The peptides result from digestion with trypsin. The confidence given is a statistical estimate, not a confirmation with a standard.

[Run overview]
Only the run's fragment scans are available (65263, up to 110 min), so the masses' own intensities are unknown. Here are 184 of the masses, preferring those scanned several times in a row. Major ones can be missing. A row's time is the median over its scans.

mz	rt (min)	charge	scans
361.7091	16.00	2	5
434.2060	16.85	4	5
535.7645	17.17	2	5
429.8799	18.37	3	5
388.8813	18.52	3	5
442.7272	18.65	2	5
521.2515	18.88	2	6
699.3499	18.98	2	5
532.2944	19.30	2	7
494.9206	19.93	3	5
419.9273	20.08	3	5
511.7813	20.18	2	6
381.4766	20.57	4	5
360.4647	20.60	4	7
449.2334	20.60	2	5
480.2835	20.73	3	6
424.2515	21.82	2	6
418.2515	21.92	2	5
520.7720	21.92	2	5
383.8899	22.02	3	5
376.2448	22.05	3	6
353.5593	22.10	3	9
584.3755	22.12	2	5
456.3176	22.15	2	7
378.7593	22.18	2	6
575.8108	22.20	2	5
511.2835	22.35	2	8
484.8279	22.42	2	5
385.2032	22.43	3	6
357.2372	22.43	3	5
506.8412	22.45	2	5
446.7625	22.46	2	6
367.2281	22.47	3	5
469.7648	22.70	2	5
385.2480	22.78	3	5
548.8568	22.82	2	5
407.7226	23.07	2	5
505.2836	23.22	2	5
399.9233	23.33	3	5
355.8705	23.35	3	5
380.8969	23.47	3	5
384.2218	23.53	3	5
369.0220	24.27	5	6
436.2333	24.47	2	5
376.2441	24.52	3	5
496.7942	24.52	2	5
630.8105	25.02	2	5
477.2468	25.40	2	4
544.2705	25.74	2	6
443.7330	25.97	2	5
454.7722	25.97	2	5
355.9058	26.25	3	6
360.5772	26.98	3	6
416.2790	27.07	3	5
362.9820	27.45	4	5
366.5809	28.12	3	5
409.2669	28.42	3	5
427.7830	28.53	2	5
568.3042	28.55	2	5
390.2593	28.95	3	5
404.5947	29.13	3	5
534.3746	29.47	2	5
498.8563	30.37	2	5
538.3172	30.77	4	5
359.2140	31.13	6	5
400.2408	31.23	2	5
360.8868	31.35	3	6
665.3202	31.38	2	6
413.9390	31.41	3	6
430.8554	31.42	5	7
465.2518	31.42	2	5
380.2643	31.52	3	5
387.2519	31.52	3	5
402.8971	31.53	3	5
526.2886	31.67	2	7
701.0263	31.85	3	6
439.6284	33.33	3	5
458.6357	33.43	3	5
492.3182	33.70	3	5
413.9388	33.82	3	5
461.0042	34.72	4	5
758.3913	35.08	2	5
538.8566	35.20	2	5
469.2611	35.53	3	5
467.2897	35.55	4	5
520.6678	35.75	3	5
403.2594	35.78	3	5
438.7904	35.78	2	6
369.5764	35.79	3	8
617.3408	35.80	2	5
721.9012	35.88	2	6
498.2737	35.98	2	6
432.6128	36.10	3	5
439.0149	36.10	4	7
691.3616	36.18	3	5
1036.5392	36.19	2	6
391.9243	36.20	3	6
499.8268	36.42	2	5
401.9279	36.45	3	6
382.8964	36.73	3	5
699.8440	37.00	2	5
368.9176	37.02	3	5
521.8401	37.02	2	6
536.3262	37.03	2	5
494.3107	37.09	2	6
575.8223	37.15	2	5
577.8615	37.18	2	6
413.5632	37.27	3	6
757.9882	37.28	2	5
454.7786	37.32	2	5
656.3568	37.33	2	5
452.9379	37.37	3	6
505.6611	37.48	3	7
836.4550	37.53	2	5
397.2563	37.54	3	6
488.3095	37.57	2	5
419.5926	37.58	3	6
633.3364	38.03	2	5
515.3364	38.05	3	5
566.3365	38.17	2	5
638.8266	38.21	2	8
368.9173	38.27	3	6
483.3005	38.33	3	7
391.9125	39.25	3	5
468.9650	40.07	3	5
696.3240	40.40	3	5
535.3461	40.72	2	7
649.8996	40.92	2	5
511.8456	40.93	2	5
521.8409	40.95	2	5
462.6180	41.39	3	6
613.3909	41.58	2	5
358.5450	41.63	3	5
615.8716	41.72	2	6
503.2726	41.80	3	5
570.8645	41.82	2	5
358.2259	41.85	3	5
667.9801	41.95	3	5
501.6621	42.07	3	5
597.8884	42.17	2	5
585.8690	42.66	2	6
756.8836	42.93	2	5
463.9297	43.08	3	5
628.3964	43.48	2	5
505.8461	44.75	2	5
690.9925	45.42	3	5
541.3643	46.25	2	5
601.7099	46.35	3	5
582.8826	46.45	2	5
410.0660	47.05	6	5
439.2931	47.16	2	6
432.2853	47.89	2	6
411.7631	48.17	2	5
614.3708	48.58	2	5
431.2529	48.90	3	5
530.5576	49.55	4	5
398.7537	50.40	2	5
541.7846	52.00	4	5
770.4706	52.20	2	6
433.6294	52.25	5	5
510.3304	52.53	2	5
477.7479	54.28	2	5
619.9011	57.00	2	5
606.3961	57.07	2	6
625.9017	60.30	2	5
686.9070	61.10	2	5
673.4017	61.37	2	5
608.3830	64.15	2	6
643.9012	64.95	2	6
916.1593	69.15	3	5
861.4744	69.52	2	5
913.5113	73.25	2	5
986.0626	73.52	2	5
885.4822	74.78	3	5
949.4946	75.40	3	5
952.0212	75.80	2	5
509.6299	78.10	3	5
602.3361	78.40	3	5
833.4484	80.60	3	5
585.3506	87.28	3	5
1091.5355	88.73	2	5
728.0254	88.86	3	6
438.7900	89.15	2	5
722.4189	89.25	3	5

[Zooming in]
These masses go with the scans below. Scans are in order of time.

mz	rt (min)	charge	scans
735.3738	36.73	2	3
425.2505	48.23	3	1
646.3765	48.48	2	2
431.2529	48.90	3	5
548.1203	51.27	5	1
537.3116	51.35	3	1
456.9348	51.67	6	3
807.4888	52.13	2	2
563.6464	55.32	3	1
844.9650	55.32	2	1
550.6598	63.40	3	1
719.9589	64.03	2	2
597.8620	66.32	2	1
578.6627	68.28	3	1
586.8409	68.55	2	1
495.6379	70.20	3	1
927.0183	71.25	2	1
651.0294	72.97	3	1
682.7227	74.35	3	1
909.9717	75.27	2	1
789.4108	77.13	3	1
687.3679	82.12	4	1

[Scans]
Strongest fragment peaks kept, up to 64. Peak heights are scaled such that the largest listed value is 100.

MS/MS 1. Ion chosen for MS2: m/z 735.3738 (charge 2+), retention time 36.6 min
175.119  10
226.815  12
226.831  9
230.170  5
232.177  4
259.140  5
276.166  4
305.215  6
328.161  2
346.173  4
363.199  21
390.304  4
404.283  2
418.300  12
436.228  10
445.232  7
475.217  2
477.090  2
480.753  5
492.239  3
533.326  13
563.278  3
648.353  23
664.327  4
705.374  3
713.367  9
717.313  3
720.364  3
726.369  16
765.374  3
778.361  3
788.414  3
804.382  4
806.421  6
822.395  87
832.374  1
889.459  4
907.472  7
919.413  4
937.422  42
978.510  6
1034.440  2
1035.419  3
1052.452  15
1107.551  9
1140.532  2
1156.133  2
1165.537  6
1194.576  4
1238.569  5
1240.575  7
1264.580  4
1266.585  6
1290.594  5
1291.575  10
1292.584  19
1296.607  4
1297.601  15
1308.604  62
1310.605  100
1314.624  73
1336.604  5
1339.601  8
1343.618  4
Top hit: [TMTpro]-LDDGTTAESTR (confidence 0.99)
Identified fragments:
mz,ion
175.119,y1
259.140,y2-NH3
276.166,y2
305.215,whole tag
346.173,y3-NH3
363.199,y3
390.304,a1
418.300,b1
475.217,y4-NH3
492.239,y4
533.326,b2
563.278,y5
648.353,b3
664.327,y6
705.374,b4
726.369,prec-H2O 2+
765.374,y7
788.414,b5-H2O
804.382,y8-H2O
806.421,b5
822.395,y8
889.459,b6-H2O
907.472,b6
919.413,y9-H2O
937.422,y9
978.510,b7
1034.440,y10-H2O
1035.419,y10-NH3
1052.452,y10
1107.551,b8
1194.576,b9

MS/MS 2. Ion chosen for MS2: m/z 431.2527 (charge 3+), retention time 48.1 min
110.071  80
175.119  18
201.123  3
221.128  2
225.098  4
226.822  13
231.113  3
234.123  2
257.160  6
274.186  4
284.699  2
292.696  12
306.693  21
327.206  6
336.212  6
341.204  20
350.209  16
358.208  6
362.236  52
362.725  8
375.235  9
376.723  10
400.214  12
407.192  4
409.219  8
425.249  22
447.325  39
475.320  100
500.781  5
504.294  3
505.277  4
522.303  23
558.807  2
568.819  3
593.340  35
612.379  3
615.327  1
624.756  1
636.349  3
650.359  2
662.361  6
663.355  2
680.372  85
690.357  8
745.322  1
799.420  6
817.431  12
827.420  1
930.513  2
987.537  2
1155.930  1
Top hit: [TMTpro]-GLHSAFTVR (confidence 0.99)
Identified fragments:
mz,ion
110.071,imm H
175.119,y1
201.123,internal TV
225.098,internal HS
257.160,y2-NH3
274.186,y2
306.693,b3 2+
341.204,b4-H2O 2+
350.209,b4 2+
358.208,y3-NH3
362.236,b1
375.235,y3
376.723,b5-H2O 2+
400.214,y7-H2O 2+
407.192,internal SAFT
409.219,y7 2+
425.249,prec-H2O 3+
447.325,a2
475.320,b2
500.781,b7-H2O 2+
504.294,y4-H2O
505.277,y4-NH3
522.303,y4
593.340,y5
612.379,b3
662.361,y6-H2O
680.372,y6
799.420,y7-H2O
817.431,y7
930.513,y8

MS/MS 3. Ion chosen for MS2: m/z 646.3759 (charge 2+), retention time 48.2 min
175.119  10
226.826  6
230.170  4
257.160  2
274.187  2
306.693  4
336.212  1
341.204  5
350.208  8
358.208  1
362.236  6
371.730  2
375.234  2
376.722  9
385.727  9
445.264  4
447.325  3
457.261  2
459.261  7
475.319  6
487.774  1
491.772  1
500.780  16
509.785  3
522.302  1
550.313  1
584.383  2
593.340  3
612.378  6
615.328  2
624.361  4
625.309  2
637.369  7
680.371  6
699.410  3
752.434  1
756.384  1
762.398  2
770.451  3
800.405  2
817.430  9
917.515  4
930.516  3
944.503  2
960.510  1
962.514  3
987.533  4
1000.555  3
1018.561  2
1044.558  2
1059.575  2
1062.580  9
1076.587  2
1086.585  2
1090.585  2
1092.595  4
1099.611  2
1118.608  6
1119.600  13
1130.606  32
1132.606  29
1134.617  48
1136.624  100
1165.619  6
Same neutral mass as scan 2, at another charge and at about the same time. Recurring here: that scan's y1, y2, y3, y4, y5, y6, y7 and y8.
Top hit: [TMTpro]-GLHSAFTVR (confidence 0.99)
Identified fragments:
mz,ion
175.119,y1
257.160,y2-NH3
274.187,y2
341.204,b4-H2O 2+
350.208,b4 2+
358.208,y3-NH3
362.236,b1
375.234,y3
376.722,b5-H2O 2+
385.727,b5 2+
447.325,a2
459.261,b6 2+
475.319,b2
500.780,b7-H2O 2+
509.785,b7 2+
522.302,y4
550.313,b8-H2O 2+
584.383,a3
593.340,y5
612.378,b3
637.369,prec-H2O 2+
680.371,y6
699.410,b4
752.434,b5-H2O
770.451,b5
800.405,y7-NH3
817.430,y7
917.515,b6
930.516,y8
1000.555,b7-H2O
1018.561,b7
1099.611,b8-H2O

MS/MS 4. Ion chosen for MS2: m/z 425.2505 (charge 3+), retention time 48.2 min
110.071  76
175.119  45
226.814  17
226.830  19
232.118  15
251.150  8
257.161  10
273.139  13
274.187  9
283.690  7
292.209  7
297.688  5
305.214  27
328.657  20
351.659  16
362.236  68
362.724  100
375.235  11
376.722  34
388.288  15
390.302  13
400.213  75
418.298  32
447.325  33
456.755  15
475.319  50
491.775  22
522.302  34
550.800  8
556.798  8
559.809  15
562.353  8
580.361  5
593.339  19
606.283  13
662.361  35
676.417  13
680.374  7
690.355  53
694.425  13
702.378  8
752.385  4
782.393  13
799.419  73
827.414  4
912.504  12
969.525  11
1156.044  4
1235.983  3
Against scan 2, the neutral mass is about 18.01 Da lighter. Recurring here: scan 2's b1, b2, y1, y2, y3, y4 and y5. Moved by the same mass, divided by the ion's charge: scan 2's y6 to 662.361, y7 to 799.419, y7 2+ to 400.213, y8 to 912.504.
Top hit: [TMTpro]-GLHS[Dehydrated]AFTVR (confidence 0.90)
Identified fragments:
mz,ion
110.071,imm H
175.119,y1
251.150,internal LH
257.161,y2-NH3
274.187,y2
297.688,b3-H2O 2+
305.214,whole tag
362.236,b1
375.235,y3
376.722,b5 2+
400.213,y7 2+
447.325,a2
456.755,y8 2+
475.319,b2
491.775,b7-H2O 2+
522.302,y4
593.339,y5
662.361,y6
782.393,y7-NH3
799.419,y7
912.504,y8

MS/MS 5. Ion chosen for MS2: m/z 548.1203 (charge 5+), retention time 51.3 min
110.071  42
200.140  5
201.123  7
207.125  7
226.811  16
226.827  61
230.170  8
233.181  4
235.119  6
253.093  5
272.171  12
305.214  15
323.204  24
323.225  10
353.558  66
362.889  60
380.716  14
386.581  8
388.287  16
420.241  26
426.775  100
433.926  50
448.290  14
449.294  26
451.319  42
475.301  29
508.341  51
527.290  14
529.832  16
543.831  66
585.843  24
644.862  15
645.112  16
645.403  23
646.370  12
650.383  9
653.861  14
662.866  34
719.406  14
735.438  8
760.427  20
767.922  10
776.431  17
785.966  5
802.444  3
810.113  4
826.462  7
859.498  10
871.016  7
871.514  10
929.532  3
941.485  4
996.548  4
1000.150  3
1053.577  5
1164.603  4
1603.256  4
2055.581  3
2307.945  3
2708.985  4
Top hit: [TMTpro]-N[Deamidated]K[TMTpro]PHVNIGTIGHVDHGK[TMTpro] (confidence 0.99)
Identified fragments:
mz,ion
110.071,imm H
207.125,internal PH-CO
235.119,internal PH
253.093,internal DH
305.214,whole tag
323.204,y3 2+
362.889,b4 3+
380.716,y4 2+
420.241,b1
426.775,b2 2+
433.926,b6 3+
451.319,y1
475.301,b3 2+
508.341,y2
527.290,y7 2+
543.831,b4 2+
645.403,y3
650.383,b6 2+
653.861,y10-H2O 2+
662.866,y10 2+
719.406,y11 2+
735.438,b8 2+
760.427,y4
767.922,y12-NH3 2+
776.431,y12 2+
785.966,b9 2+
859.498,y5
871.016,b11 2+
871.514,b11 2+ isotope
996.548,y6
1053.577,y7

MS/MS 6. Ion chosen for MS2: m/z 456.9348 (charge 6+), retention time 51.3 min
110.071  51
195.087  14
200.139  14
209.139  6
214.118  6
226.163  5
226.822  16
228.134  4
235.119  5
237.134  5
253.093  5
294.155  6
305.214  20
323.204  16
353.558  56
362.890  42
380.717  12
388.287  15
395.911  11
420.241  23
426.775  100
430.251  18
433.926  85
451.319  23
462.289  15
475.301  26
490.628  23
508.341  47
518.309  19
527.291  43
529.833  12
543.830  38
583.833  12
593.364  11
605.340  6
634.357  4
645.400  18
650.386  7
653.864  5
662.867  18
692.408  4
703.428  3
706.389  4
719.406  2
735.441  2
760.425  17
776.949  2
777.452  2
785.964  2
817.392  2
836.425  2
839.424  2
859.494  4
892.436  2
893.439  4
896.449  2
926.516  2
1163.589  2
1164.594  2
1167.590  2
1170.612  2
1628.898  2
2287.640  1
Same neutral mass as scan 5, at another charge and at about the same time. The peaks in common include scan 5's y3, y3 2+, y4, y4 2+, y5, y7 2+, y10 2+ and y11 2+.
Top hit: [TMTpro]-N[Deamidated]K[TMTpro]PHVNIGTIGHVDHGK[TMTpro] (confidence 0.99)
Identified fragments:
mz,ion
110.071,imm H
195.087,internal GH
200.139,internal NI-CO
209.139,internal HV-CO
214.118,internal VN
226.163,y1 2+
228.134,internal NI
235.119,internal PH
237.134,internal HV
253.093,internal DH
294.155,internal GHV
305.214,whole tag
323.204,y3 2+
362.890,b4 3+
380.717,y4 2+
395.911,b5 3+
420.241,b1
426.775,b2 2+
430.251,y5 2+
433.926,b6 3+
451.319,y1
475.301,b3 2+
490.628,b8 3+
508.341,y2
527.291,y7 2+
543.830,b4 2+
583.833,y8 2+
593.364,b5 2+
634.357,y9 2+
645.400,y3
650.386,b6 2+
653.864,y10-H2O 2+
662.867,y10 2+
719.406,y11 2+
735.441,b8 2+
760.425,y4
777.452,b9-NH3 2+
785.964,b9 2+
859.494,y5

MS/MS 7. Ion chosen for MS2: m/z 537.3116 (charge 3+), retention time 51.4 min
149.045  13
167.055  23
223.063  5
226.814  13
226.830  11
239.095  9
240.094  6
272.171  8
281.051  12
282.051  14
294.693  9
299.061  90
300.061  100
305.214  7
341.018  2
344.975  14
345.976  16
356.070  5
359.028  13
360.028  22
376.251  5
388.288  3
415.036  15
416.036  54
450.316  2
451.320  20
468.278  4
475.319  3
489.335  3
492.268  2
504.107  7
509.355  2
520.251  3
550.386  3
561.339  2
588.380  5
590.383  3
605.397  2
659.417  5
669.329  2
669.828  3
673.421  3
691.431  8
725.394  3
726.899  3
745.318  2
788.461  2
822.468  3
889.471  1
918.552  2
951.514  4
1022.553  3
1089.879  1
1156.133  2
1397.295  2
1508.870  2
Top hit: [TMTpro]-ALTTMEAHK[TMTpro] (confidence 0.90)
Identified fragments:
mz,ion
294.693,y2 2+
305.214,whole tag
376.251,b1
451.320,y1
489.335,b2
588.380,y2
590.383,b3
659.417,y3
673.421,b4-H2O
691.431,b4
788.461,y4
822.468,b5
951.514,b6
1022.553,b7

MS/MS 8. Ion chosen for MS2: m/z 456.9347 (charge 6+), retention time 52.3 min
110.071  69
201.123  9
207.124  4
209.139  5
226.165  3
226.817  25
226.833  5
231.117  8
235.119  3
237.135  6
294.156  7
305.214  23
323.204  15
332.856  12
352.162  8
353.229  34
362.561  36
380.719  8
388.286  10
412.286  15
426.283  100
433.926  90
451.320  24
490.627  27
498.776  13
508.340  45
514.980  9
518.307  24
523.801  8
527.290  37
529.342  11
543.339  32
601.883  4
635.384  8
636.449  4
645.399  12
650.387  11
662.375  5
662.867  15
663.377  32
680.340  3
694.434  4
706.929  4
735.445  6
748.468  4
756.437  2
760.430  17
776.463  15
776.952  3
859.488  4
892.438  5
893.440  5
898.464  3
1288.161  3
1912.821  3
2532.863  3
The same neutral mass as scan 5, at another charge. A modification may sit on another residue here, which would move the fragments between the two sites. The peaks in common include scan 5's y2, y3, y3 2+, y4, y4 2+, y5, y7 2+ and y10 2+.
Top hit: [TMTpro]-NK[TMTpro]PHVN[Deamidated]IGTIGHVDHGK[TMTpro] (confidence 0.95)
Identified fragments:
mz,ion
110.071,imm H
207.124,internal PH-CO
209.139,internal HV-CO
226.165,y1 2+
235.119,internal PH
237.135,internal HV
294.156,internal GHV
305.214,whole tag
323.204,y3 2+
332.856,y6 3+
352.162,internal HVN[Deamidated]
362.561,b4 3+
380.719,y4 2+
426.283,b2 2+
433.926,b6 3+
451.320,y1
490.627,b8 3+
498.776,y6 2+
508.340,y2
527.290,y7 2+
543.339,b4 2+
645.399,y3
650.387,b6 2+
662.867,y10 2+
706.929,b7 2+
735.445,b8 2+
760.430,y4
776.952,b9-H2O 2+
859.488,y5

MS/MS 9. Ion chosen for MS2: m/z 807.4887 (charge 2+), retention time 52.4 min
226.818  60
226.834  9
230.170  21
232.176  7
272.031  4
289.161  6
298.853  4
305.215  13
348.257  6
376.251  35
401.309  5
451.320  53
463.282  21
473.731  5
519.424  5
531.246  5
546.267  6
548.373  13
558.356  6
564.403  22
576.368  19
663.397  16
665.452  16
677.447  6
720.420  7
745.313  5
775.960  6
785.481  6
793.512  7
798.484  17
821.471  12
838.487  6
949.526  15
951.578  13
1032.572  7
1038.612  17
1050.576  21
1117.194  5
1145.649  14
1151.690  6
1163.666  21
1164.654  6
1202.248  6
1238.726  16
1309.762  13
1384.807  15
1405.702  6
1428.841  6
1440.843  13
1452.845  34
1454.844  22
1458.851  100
Top hit: [TMTpro]-ASLSGTQTIK[TMTpro] (confidence 0.99)
Identified fragments:
mz,ion
305.215,whole tag
348.257,a1
376.251,b1
451.320,y1
463.282,b2
548.373,a3
558.356,b3-H2O
564.403,y2
576.368,b3
663.397,b4
665.452,y3
720.420,b5
793.512,y4
798.484,prec-H2O 2+
821.471,b6
949.526,b7
951.578,y6
1032.572,b8-H2O
1038.612,y7
1050.576,b8
1145.649,b9-H2O
1151.690,y8
1163.666,b9
1238.726,y9

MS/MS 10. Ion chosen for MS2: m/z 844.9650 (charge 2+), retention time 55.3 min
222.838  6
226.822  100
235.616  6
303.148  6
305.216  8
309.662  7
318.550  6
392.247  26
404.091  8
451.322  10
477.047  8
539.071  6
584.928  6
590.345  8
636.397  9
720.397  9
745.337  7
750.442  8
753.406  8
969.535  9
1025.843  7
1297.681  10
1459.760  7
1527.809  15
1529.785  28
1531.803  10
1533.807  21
Top hit: [TMTpro]-SPTYWNNAK[TMTpro] (confidence 0.99)
Identified fragments:
mz,ion
305.216,whole tag
392.247,b1
451.322,y1
590.345,b3
636.397,y3
750.442,y4
753.406,b4
1297.681,y8

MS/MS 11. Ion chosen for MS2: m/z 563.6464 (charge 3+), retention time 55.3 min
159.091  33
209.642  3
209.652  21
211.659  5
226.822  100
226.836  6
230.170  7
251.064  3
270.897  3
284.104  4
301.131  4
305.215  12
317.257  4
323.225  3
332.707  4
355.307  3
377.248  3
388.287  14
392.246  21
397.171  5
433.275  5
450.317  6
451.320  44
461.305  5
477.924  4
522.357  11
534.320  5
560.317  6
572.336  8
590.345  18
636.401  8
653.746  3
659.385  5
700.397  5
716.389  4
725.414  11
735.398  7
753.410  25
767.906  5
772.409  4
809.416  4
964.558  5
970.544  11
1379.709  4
Same neutral mass as scan 10, in a different charge state and at about the same time. Recurring here: that scan's b1, b3, b4, y1 and y3.
Top hit: [TMTpro]-SPTYWNNAK[TMTpro] (confidence 0.99)
Identified fragments:
mz,ion
159.091,imm W
305.215,whole tag
392.246,b1
451.320,y1
461.305,a2
522.357,y2
572.336,b3-H2O
590.345,b3
636.401,y3
725.414,a4
735.398,b4-H2O
753.410,b4

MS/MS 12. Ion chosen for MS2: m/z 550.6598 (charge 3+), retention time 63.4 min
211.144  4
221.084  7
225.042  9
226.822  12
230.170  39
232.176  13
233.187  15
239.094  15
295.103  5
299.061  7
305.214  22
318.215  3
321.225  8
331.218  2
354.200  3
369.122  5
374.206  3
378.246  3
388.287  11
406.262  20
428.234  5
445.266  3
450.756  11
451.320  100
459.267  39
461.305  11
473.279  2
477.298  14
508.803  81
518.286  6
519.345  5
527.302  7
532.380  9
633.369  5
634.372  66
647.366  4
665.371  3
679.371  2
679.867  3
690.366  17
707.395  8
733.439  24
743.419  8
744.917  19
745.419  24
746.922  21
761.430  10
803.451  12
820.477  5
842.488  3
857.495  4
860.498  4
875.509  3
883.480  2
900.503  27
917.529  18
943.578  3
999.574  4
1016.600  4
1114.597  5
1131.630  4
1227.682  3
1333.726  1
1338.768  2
Top hit: [TMTpro]-TIDVPLYVNRR (confidence 0.99)
Identified fragments:
mz,ion
211.144,internal PL
305.214,whole tag
331.218,y2
354.200,y5 2+
374.206,internal PLY
406.262,b1
428.234,y3-NH3
445.266,y3
450.756,y7-NH3 2+
459.267,y7 2+
473.279,internal VPLY
508.803,y8 2+
519.345,b2
527.302,y4-NH3
634.372,b3
690.366,y5-NH3
707.395,y5
733.439,b4
743.419,internal PLYVNR
803.451,y6-NH3
820.477,y6
900.503,y7-NH3
917.529,y7
943.578,b6
999.574,y8-NH3
1016.600,y8
1114.597,y9-NH3
1131.630,y9
1227.682,y10-NH3

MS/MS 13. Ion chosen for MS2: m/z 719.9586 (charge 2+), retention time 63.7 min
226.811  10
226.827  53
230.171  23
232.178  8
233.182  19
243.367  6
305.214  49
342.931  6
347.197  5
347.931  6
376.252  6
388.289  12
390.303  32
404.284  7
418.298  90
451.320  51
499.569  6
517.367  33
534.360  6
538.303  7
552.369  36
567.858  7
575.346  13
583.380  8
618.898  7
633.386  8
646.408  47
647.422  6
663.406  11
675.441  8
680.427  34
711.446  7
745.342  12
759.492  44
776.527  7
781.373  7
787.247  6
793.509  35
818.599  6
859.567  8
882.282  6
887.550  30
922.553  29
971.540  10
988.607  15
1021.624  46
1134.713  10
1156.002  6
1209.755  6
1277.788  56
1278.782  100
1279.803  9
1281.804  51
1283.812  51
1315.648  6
Top hit: [TMTpro]-IVELQTK[TMTpro] (confidence 0.99)
Identified fragments:
mz,ion
305.214,whole tag
390.303,a1
418.298,b1
451.320,y1
517.367,b2
534.360,y2-H2O
552.369,y2
646.408,b3
663.406,y3-NH3
680.427,y3
711.446,prec-NH3 2+
759.492,b4
793.509,y4
887.550,b5
922.553,y5
988.607,b6
1021.624,y6

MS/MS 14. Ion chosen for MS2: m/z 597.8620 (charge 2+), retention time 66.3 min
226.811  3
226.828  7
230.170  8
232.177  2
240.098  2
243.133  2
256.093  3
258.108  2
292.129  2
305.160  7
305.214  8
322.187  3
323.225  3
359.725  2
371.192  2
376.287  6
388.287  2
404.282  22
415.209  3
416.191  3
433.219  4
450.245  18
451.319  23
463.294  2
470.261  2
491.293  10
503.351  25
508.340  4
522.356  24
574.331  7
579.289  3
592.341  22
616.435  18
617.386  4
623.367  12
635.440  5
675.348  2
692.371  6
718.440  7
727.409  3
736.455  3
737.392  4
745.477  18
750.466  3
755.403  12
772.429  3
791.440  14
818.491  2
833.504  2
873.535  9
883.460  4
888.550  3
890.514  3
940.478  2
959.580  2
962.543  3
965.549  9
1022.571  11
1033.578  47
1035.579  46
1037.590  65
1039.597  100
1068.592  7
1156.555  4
Top hit: [TMTpro]-VVLEQFR (confidence 0.99)
Identified fragments:
mz,ion
305.160,y2-NH3
305.214,whole tag
322.187,y2
371.192,internal LEQ
376.287,a1
404.282,b1
433.219,y3-NH3
450.245,y3
470.261,internal VLEQ
503.351,b2
579.289,y4
616.435,b3
675.348,y5-NH3
692.371,y5
745.477,b4
791.440,y6
873.535,b5
Probably mixed in: [TMTpro]-WTYQGTDLAK[TMTpro]/3 at m/z 597.67, with y1 451.319, y2 522.356, b2 592.341, y3 635.440, y4 750.466, b3 755.403, b4 883.460, b5 940.478, b7 1156.555

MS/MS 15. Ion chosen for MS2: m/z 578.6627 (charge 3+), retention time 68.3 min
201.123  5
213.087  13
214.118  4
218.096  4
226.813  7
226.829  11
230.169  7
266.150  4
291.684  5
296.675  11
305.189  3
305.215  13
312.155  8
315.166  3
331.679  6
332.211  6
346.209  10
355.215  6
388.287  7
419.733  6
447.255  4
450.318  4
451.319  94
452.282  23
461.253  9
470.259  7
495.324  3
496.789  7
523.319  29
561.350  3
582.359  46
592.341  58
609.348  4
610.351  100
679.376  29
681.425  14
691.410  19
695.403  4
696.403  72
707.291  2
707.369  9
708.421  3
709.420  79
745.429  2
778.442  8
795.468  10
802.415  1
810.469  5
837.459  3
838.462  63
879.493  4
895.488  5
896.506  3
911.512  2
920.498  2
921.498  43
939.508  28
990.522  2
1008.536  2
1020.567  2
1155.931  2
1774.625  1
Top hit: [TMTpro]-FASVETVNMK[TMTpro] (confidence 0.99)
Identified fragments:
mz,ion
201.123,internal TV
214.118,internal VN
291.684,y2 2+
305.215,whole tag
315.166,internal TVN
451.319,y1
452.282,b1
495.324,a2
523.319,b2
582.359,y2
592.341,b3-H2O
610.351,b3
679.376,y3-NH3
681.425,a4
691.410,b4-H2O
696.403,y3
709.420,b4
778.442,y4-NH3
795.468,y4
810.469,a5
838.462,b5
879.493,y5-NH3
911.512,a6
921.498,b6-H2O
939.508,b6
1008.536,y6-NH3
1020.567,b7-H2O

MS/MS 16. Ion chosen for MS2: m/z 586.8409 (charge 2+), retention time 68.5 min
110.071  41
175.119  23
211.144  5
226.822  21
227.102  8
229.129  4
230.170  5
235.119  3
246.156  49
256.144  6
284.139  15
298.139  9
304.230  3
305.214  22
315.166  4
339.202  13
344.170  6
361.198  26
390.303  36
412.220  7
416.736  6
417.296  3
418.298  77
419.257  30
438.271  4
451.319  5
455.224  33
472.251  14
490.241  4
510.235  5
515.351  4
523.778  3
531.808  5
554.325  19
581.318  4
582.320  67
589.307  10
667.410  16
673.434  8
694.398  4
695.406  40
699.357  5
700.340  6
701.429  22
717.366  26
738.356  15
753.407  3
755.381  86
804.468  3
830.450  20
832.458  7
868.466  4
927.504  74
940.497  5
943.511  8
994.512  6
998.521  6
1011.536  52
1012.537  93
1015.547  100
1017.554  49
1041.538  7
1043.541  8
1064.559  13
Top hit: [TMTpro]-IPWPEAR (confidence 0.95)
Identified fragments:
mz,ion
175.119,y1
229.129,y2-NH3
246.156,y2
298.139,internal PEA
305.214,whole tag
390.303,a1
418.298,b1
455.224,y4-NH3
472.251,y4
510.235,internal PWPE
515.351,b2
673.434,a3
701.429,b3
738.356,y6-NH3
755.381,y6
Probably mixed in: [TMTpro]-NYIHPLQVEWR/3 at m/z 586.99, with y2 361.198, y3 490.241, b2 582.320, y4 589.307, b3 695.406, y5 717.366, y6 830.450, b4 832.458, y7 927.504, y8 1064.559

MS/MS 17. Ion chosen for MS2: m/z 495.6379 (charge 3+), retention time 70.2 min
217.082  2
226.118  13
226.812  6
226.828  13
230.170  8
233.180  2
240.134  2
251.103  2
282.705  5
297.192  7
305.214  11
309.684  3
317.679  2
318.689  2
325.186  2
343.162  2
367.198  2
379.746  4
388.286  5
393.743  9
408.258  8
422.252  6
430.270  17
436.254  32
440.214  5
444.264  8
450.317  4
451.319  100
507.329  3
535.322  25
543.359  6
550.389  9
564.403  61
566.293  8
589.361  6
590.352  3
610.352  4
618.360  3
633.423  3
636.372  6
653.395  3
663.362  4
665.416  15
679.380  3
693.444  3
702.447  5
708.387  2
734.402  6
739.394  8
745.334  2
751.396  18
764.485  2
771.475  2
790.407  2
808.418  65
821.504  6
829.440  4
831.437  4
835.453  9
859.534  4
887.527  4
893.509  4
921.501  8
Top hit: [TMTpro]-MISDGILK[TMTpro] (confidence 0.98)
Identified fragments:
mz,ion
282.705,y2 2+
305.214,whole tag
408.258,a1
436.254,b1
451.319,y1
564.403,y2
618.360,b3-H2O
636.372,b3
751.396,b4
790.407,b5-H2O
808.418,b5
893.509,a6
921.501,b6

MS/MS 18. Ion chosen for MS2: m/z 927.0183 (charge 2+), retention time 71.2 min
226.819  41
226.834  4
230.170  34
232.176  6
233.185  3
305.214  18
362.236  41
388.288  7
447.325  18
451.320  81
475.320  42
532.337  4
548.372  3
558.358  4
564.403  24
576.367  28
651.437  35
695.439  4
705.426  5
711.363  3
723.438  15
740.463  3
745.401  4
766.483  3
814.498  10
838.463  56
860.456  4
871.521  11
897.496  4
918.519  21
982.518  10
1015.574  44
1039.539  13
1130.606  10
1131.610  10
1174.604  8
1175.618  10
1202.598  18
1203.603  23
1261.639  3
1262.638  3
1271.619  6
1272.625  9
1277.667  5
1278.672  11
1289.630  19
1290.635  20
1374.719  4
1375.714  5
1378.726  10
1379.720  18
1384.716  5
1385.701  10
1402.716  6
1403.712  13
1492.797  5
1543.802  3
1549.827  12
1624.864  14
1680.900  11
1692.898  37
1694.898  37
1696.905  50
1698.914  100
Top hit: [TMTpro]-GITFDSGGYSIK[TMTpro] (confidence 0.99)
Identified fragments:
mz,ion
305.214,whole tag
362.236,b1
447.325,a2
451.320,y1
475.320,b2
548.372,a3
558.358,b3-H2O
564.403,y2
576.367,b3
651.437,y3
695.439,a4
705.426,b4-H2O
723.438,b4
814.498,y4
838.463,b5
871.521,y5
982.518,b7
1015.574,y7
1039.539,b8
1130.606,y8
1131.610,y8 isotope
1174.604,a9
1202.598,b9
1203.603,b9 isotope
1261.639,a10
1262.638,a10 isotope
1271.619,b10-H2O
1272.625,b10-H2O isotope
1277.667,y9
1289.630,b10
1290.635,b10 isotope
1374.719,a11
1375.714,a11 isotope
1378.726,y10
1384.716,b11-H2O
1402.716,b11

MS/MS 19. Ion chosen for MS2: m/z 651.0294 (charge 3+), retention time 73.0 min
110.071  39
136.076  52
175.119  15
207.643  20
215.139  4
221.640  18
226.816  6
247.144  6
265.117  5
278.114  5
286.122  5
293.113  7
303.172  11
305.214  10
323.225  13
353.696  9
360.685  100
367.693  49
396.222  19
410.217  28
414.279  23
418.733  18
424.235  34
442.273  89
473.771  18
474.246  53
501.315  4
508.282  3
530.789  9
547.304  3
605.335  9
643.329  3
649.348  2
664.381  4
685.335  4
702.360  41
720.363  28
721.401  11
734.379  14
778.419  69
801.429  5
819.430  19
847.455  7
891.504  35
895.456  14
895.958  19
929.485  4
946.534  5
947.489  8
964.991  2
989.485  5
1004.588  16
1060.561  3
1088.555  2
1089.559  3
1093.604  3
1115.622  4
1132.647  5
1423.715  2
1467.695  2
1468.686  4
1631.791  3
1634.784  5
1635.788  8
Top hit: [TMTpro]-HYDVQLIGGYVLNR (confidence 0.99)
Identified fragments:
mz,ion
110.071,imm H
136.076,imm Y
175.119,y1
221.640,b1 2+
278.114,internal GGY
303.172,b2 2+
305.214,whole tag
360.685,b3 2+
410.217,b4 2+
414.279,a1
442.273,b1
474.246,b5 2+
501.315,y4
530.789,b6 2+
605.335,b2
664.381,y5
720.363,b3
721.401,y6
778.419,y7
801.429,b4-H2O
819.430,b4
891.504,y8
929.485,b5-H2O
947.489,b5
1004.588,y9
1115.622,y10-NH3
1132.647,y10

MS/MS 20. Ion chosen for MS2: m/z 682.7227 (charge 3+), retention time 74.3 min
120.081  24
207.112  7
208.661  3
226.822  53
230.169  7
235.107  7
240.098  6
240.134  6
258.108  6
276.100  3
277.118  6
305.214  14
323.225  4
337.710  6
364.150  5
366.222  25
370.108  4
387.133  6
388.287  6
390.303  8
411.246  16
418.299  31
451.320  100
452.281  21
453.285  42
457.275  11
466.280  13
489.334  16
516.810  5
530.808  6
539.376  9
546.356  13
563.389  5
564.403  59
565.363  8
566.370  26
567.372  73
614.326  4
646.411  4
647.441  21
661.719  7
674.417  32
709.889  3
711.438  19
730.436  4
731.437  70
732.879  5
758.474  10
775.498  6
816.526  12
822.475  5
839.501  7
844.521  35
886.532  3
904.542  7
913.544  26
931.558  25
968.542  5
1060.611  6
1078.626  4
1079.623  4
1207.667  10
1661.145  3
Top hit: [TMTpro]-IAGQGLSFEQM[Oxidation]LK[TMTpro] (confidence 0.99)
Identified fragments:
mz,ion
120.081,imm F
207.112,internal SF-CO
235.107,internal SF
240.098,internal EQ-H2O
258.108,internal EQ
276.100,internal QM[Oxidation]
277.118,internal FE
305.214,whole tag
364.150,internal SFE
390.303,a1
418.299,b1
451.320,y1
489.334,b2
546.356,b3
564.403,y2
647.441,y3-CH4SO
674.417,b4
711.438,y3
731.437,b5
775.498,y4-CH4SO
816.526,a6
822.475,y4-NH3
839.501,y4
844.521,b6
904.542,y5-CH4SO
913.544,b7-H2O
931.558,b7
968.542,y5
1060.611,b8-H2O
1078.626,b8
1079.623,b8 isotope
1207.667,b9

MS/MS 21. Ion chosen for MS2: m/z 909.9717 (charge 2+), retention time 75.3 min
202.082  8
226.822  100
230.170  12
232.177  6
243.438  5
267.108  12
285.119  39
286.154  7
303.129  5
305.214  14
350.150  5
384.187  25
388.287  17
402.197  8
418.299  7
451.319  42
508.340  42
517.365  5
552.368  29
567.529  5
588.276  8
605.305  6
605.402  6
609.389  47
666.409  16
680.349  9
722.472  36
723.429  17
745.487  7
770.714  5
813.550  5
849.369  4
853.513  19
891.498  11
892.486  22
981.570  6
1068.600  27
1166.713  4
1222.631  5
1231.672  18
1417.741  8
Top hit: NSTVWYSQMLTGK[TMTpro] (confidence 0.99)
Identified fragments:
mz,ion
202.082,b2
285.119,b3-H2O
286.154,internal VW
303.129,b3
305.214,whole tag
350.150,internal WY
384.187,b4-H2O
402.197,b4
451.319,y1
508.340,y2
588.276,b5
609.389,y3
722.472,y4
853.513,y5
981.570,y6
1068.600,y7
1231.672,y8
1417.741,y9

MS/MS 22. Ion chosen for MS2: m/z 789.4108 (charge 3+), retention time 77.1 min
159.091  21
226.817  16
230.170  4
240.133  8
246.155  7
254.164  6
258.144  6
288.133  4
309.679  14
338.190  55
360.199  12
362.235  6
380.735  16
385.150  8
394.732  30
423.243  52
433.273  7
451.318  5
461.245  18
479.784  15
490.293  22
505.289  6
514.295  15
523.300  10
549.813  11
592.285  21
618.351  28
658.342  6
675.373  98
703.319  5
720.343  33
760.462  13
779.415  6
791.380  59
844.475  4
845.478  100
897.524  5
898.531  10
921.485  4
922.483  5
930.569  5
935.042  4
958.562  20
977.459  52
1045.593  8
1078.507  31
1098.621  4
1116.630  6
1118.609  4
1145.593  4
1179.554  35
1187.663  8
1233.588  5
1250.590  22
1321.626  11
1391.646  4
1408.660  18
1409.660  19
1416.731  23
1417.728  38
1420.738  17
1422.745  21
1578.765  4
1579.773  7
Top hit: [TMTpro]-GQQGIGISAATTWAQMTNAR (confidence 0.99)
Identified fragments:
mz,ion
159.091,imm W
240.133,internal GIS-H2O
246.155,y2
258.144,internal GIS
288.133,y5-NH3 2+
360.199,y3
362.235,b1
461.245,y4
490.293,b2
592.285,y5
618.351,b3
658.342,b4-NH3
675.373,b4
703.319,y6-NH3
720.343,y6
791.380,y7
845.478,b6
930.569,a7
958.562,b7
977.459,y8
1045.593,b8
1078.507,y9
1098.621,b9-H2O
1116.630,b9
1179.554,y10
1187.663,b10
1250.590,y11
1321.626,y12
1408.660,y13
1409.660,y13 isotope
1578.765,y15
1579.773,y15 isotope

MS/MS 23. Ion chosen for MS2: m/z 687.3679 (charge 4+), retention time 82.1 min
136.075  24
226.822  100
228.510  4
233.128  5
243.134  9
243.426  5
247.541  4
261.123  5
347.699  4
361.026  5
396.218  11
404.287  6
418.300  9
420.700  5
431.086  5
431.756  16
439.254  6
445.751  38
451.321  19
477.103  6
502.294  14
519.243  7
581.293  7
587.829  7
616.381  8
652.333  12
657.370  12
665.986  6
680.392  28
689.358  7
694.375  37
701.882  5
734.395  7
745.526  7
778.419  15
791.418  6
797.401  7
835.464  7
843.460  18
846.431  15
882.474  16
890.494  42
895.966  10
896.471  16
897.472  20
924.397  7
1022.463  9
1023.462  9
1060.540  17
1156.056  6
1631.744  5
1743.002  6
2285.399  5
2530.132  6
Top hit: [TMTpro]-IFDYLVSSDVEHRDVTDK[TMTpro] (confidence 0.90)
Identified fragments:
mz,ion
136.075,imm Y
418.300,b1
451.321,y1
587.829,y7 2+
680.392,b3
701.882,y9 2+
843.460,b4
846.431,y12 2+
895.966,y13 2+
896.471,y13 2+ isotope

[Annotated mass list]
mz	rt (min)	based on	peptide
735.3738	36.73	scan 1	[TMTpro]-LDDGTTAESTR
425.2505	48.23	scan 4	[TMTpro]-GLHS[Dehydrated]AFTVR
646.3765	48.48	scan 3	[TMTpro]-GLHSAFTVR
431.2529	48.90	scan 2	[TMTpro]-GLHSAFTVR
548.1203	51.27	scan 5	[TMTpro]-N[Deamidated]K[TMTpro]PHVNIGTIGHVDHGK[TMTpro]
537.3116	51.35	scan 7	[TMTpro]-ALTTMEAHK[TMTpro]
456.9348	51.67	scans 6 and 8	[TMTpro]-N[Deamidated]K[TMTpro]PHVNIGTIGHVDHGK[TMTpro]
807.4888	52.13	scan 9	[TMTpro]-ASLSGTQTIK[TMTpro]
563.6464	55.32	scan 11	[TMTpro]-SPTYWNNAK[TMTpro]
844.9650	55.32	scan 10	[TMTpro]-SPTYWNNAK[TMTpro]
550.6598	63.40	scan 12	[TMTpro]-TIDVPLYVNRR
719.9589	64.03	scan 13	[TMTpro]-IVELQTK[TMTpro]
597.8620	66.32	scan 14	[TMTpro]-VVLEQFR
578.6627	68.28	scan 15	[TMTpro]-FASVETVNMK[TMTpro]
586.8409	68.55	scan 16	[TMTpro]-IPWPEAR
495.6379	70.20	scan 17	[TMTpro]-MISDGILK[TMTpro]
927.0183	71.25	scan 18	[TMTpro]-GITFDSGGYSIK[TMTpro]
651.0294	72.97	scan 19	[TMTpro]-HYDVQLIGGYVLNR
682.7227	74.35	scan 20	[TMTpro]-IAGQGLSFEQM[Oxidation]LK[TMTpro]
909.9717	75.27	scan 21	NSTVWYSQMLTGK[TMTpro]
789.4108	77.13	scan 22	[TMTpro]-GQQGIGISAATTWAQMTNAR
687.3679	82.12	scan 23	[TMTpro]-IFDYLVSSDVEHRDVTDK[TMTpro]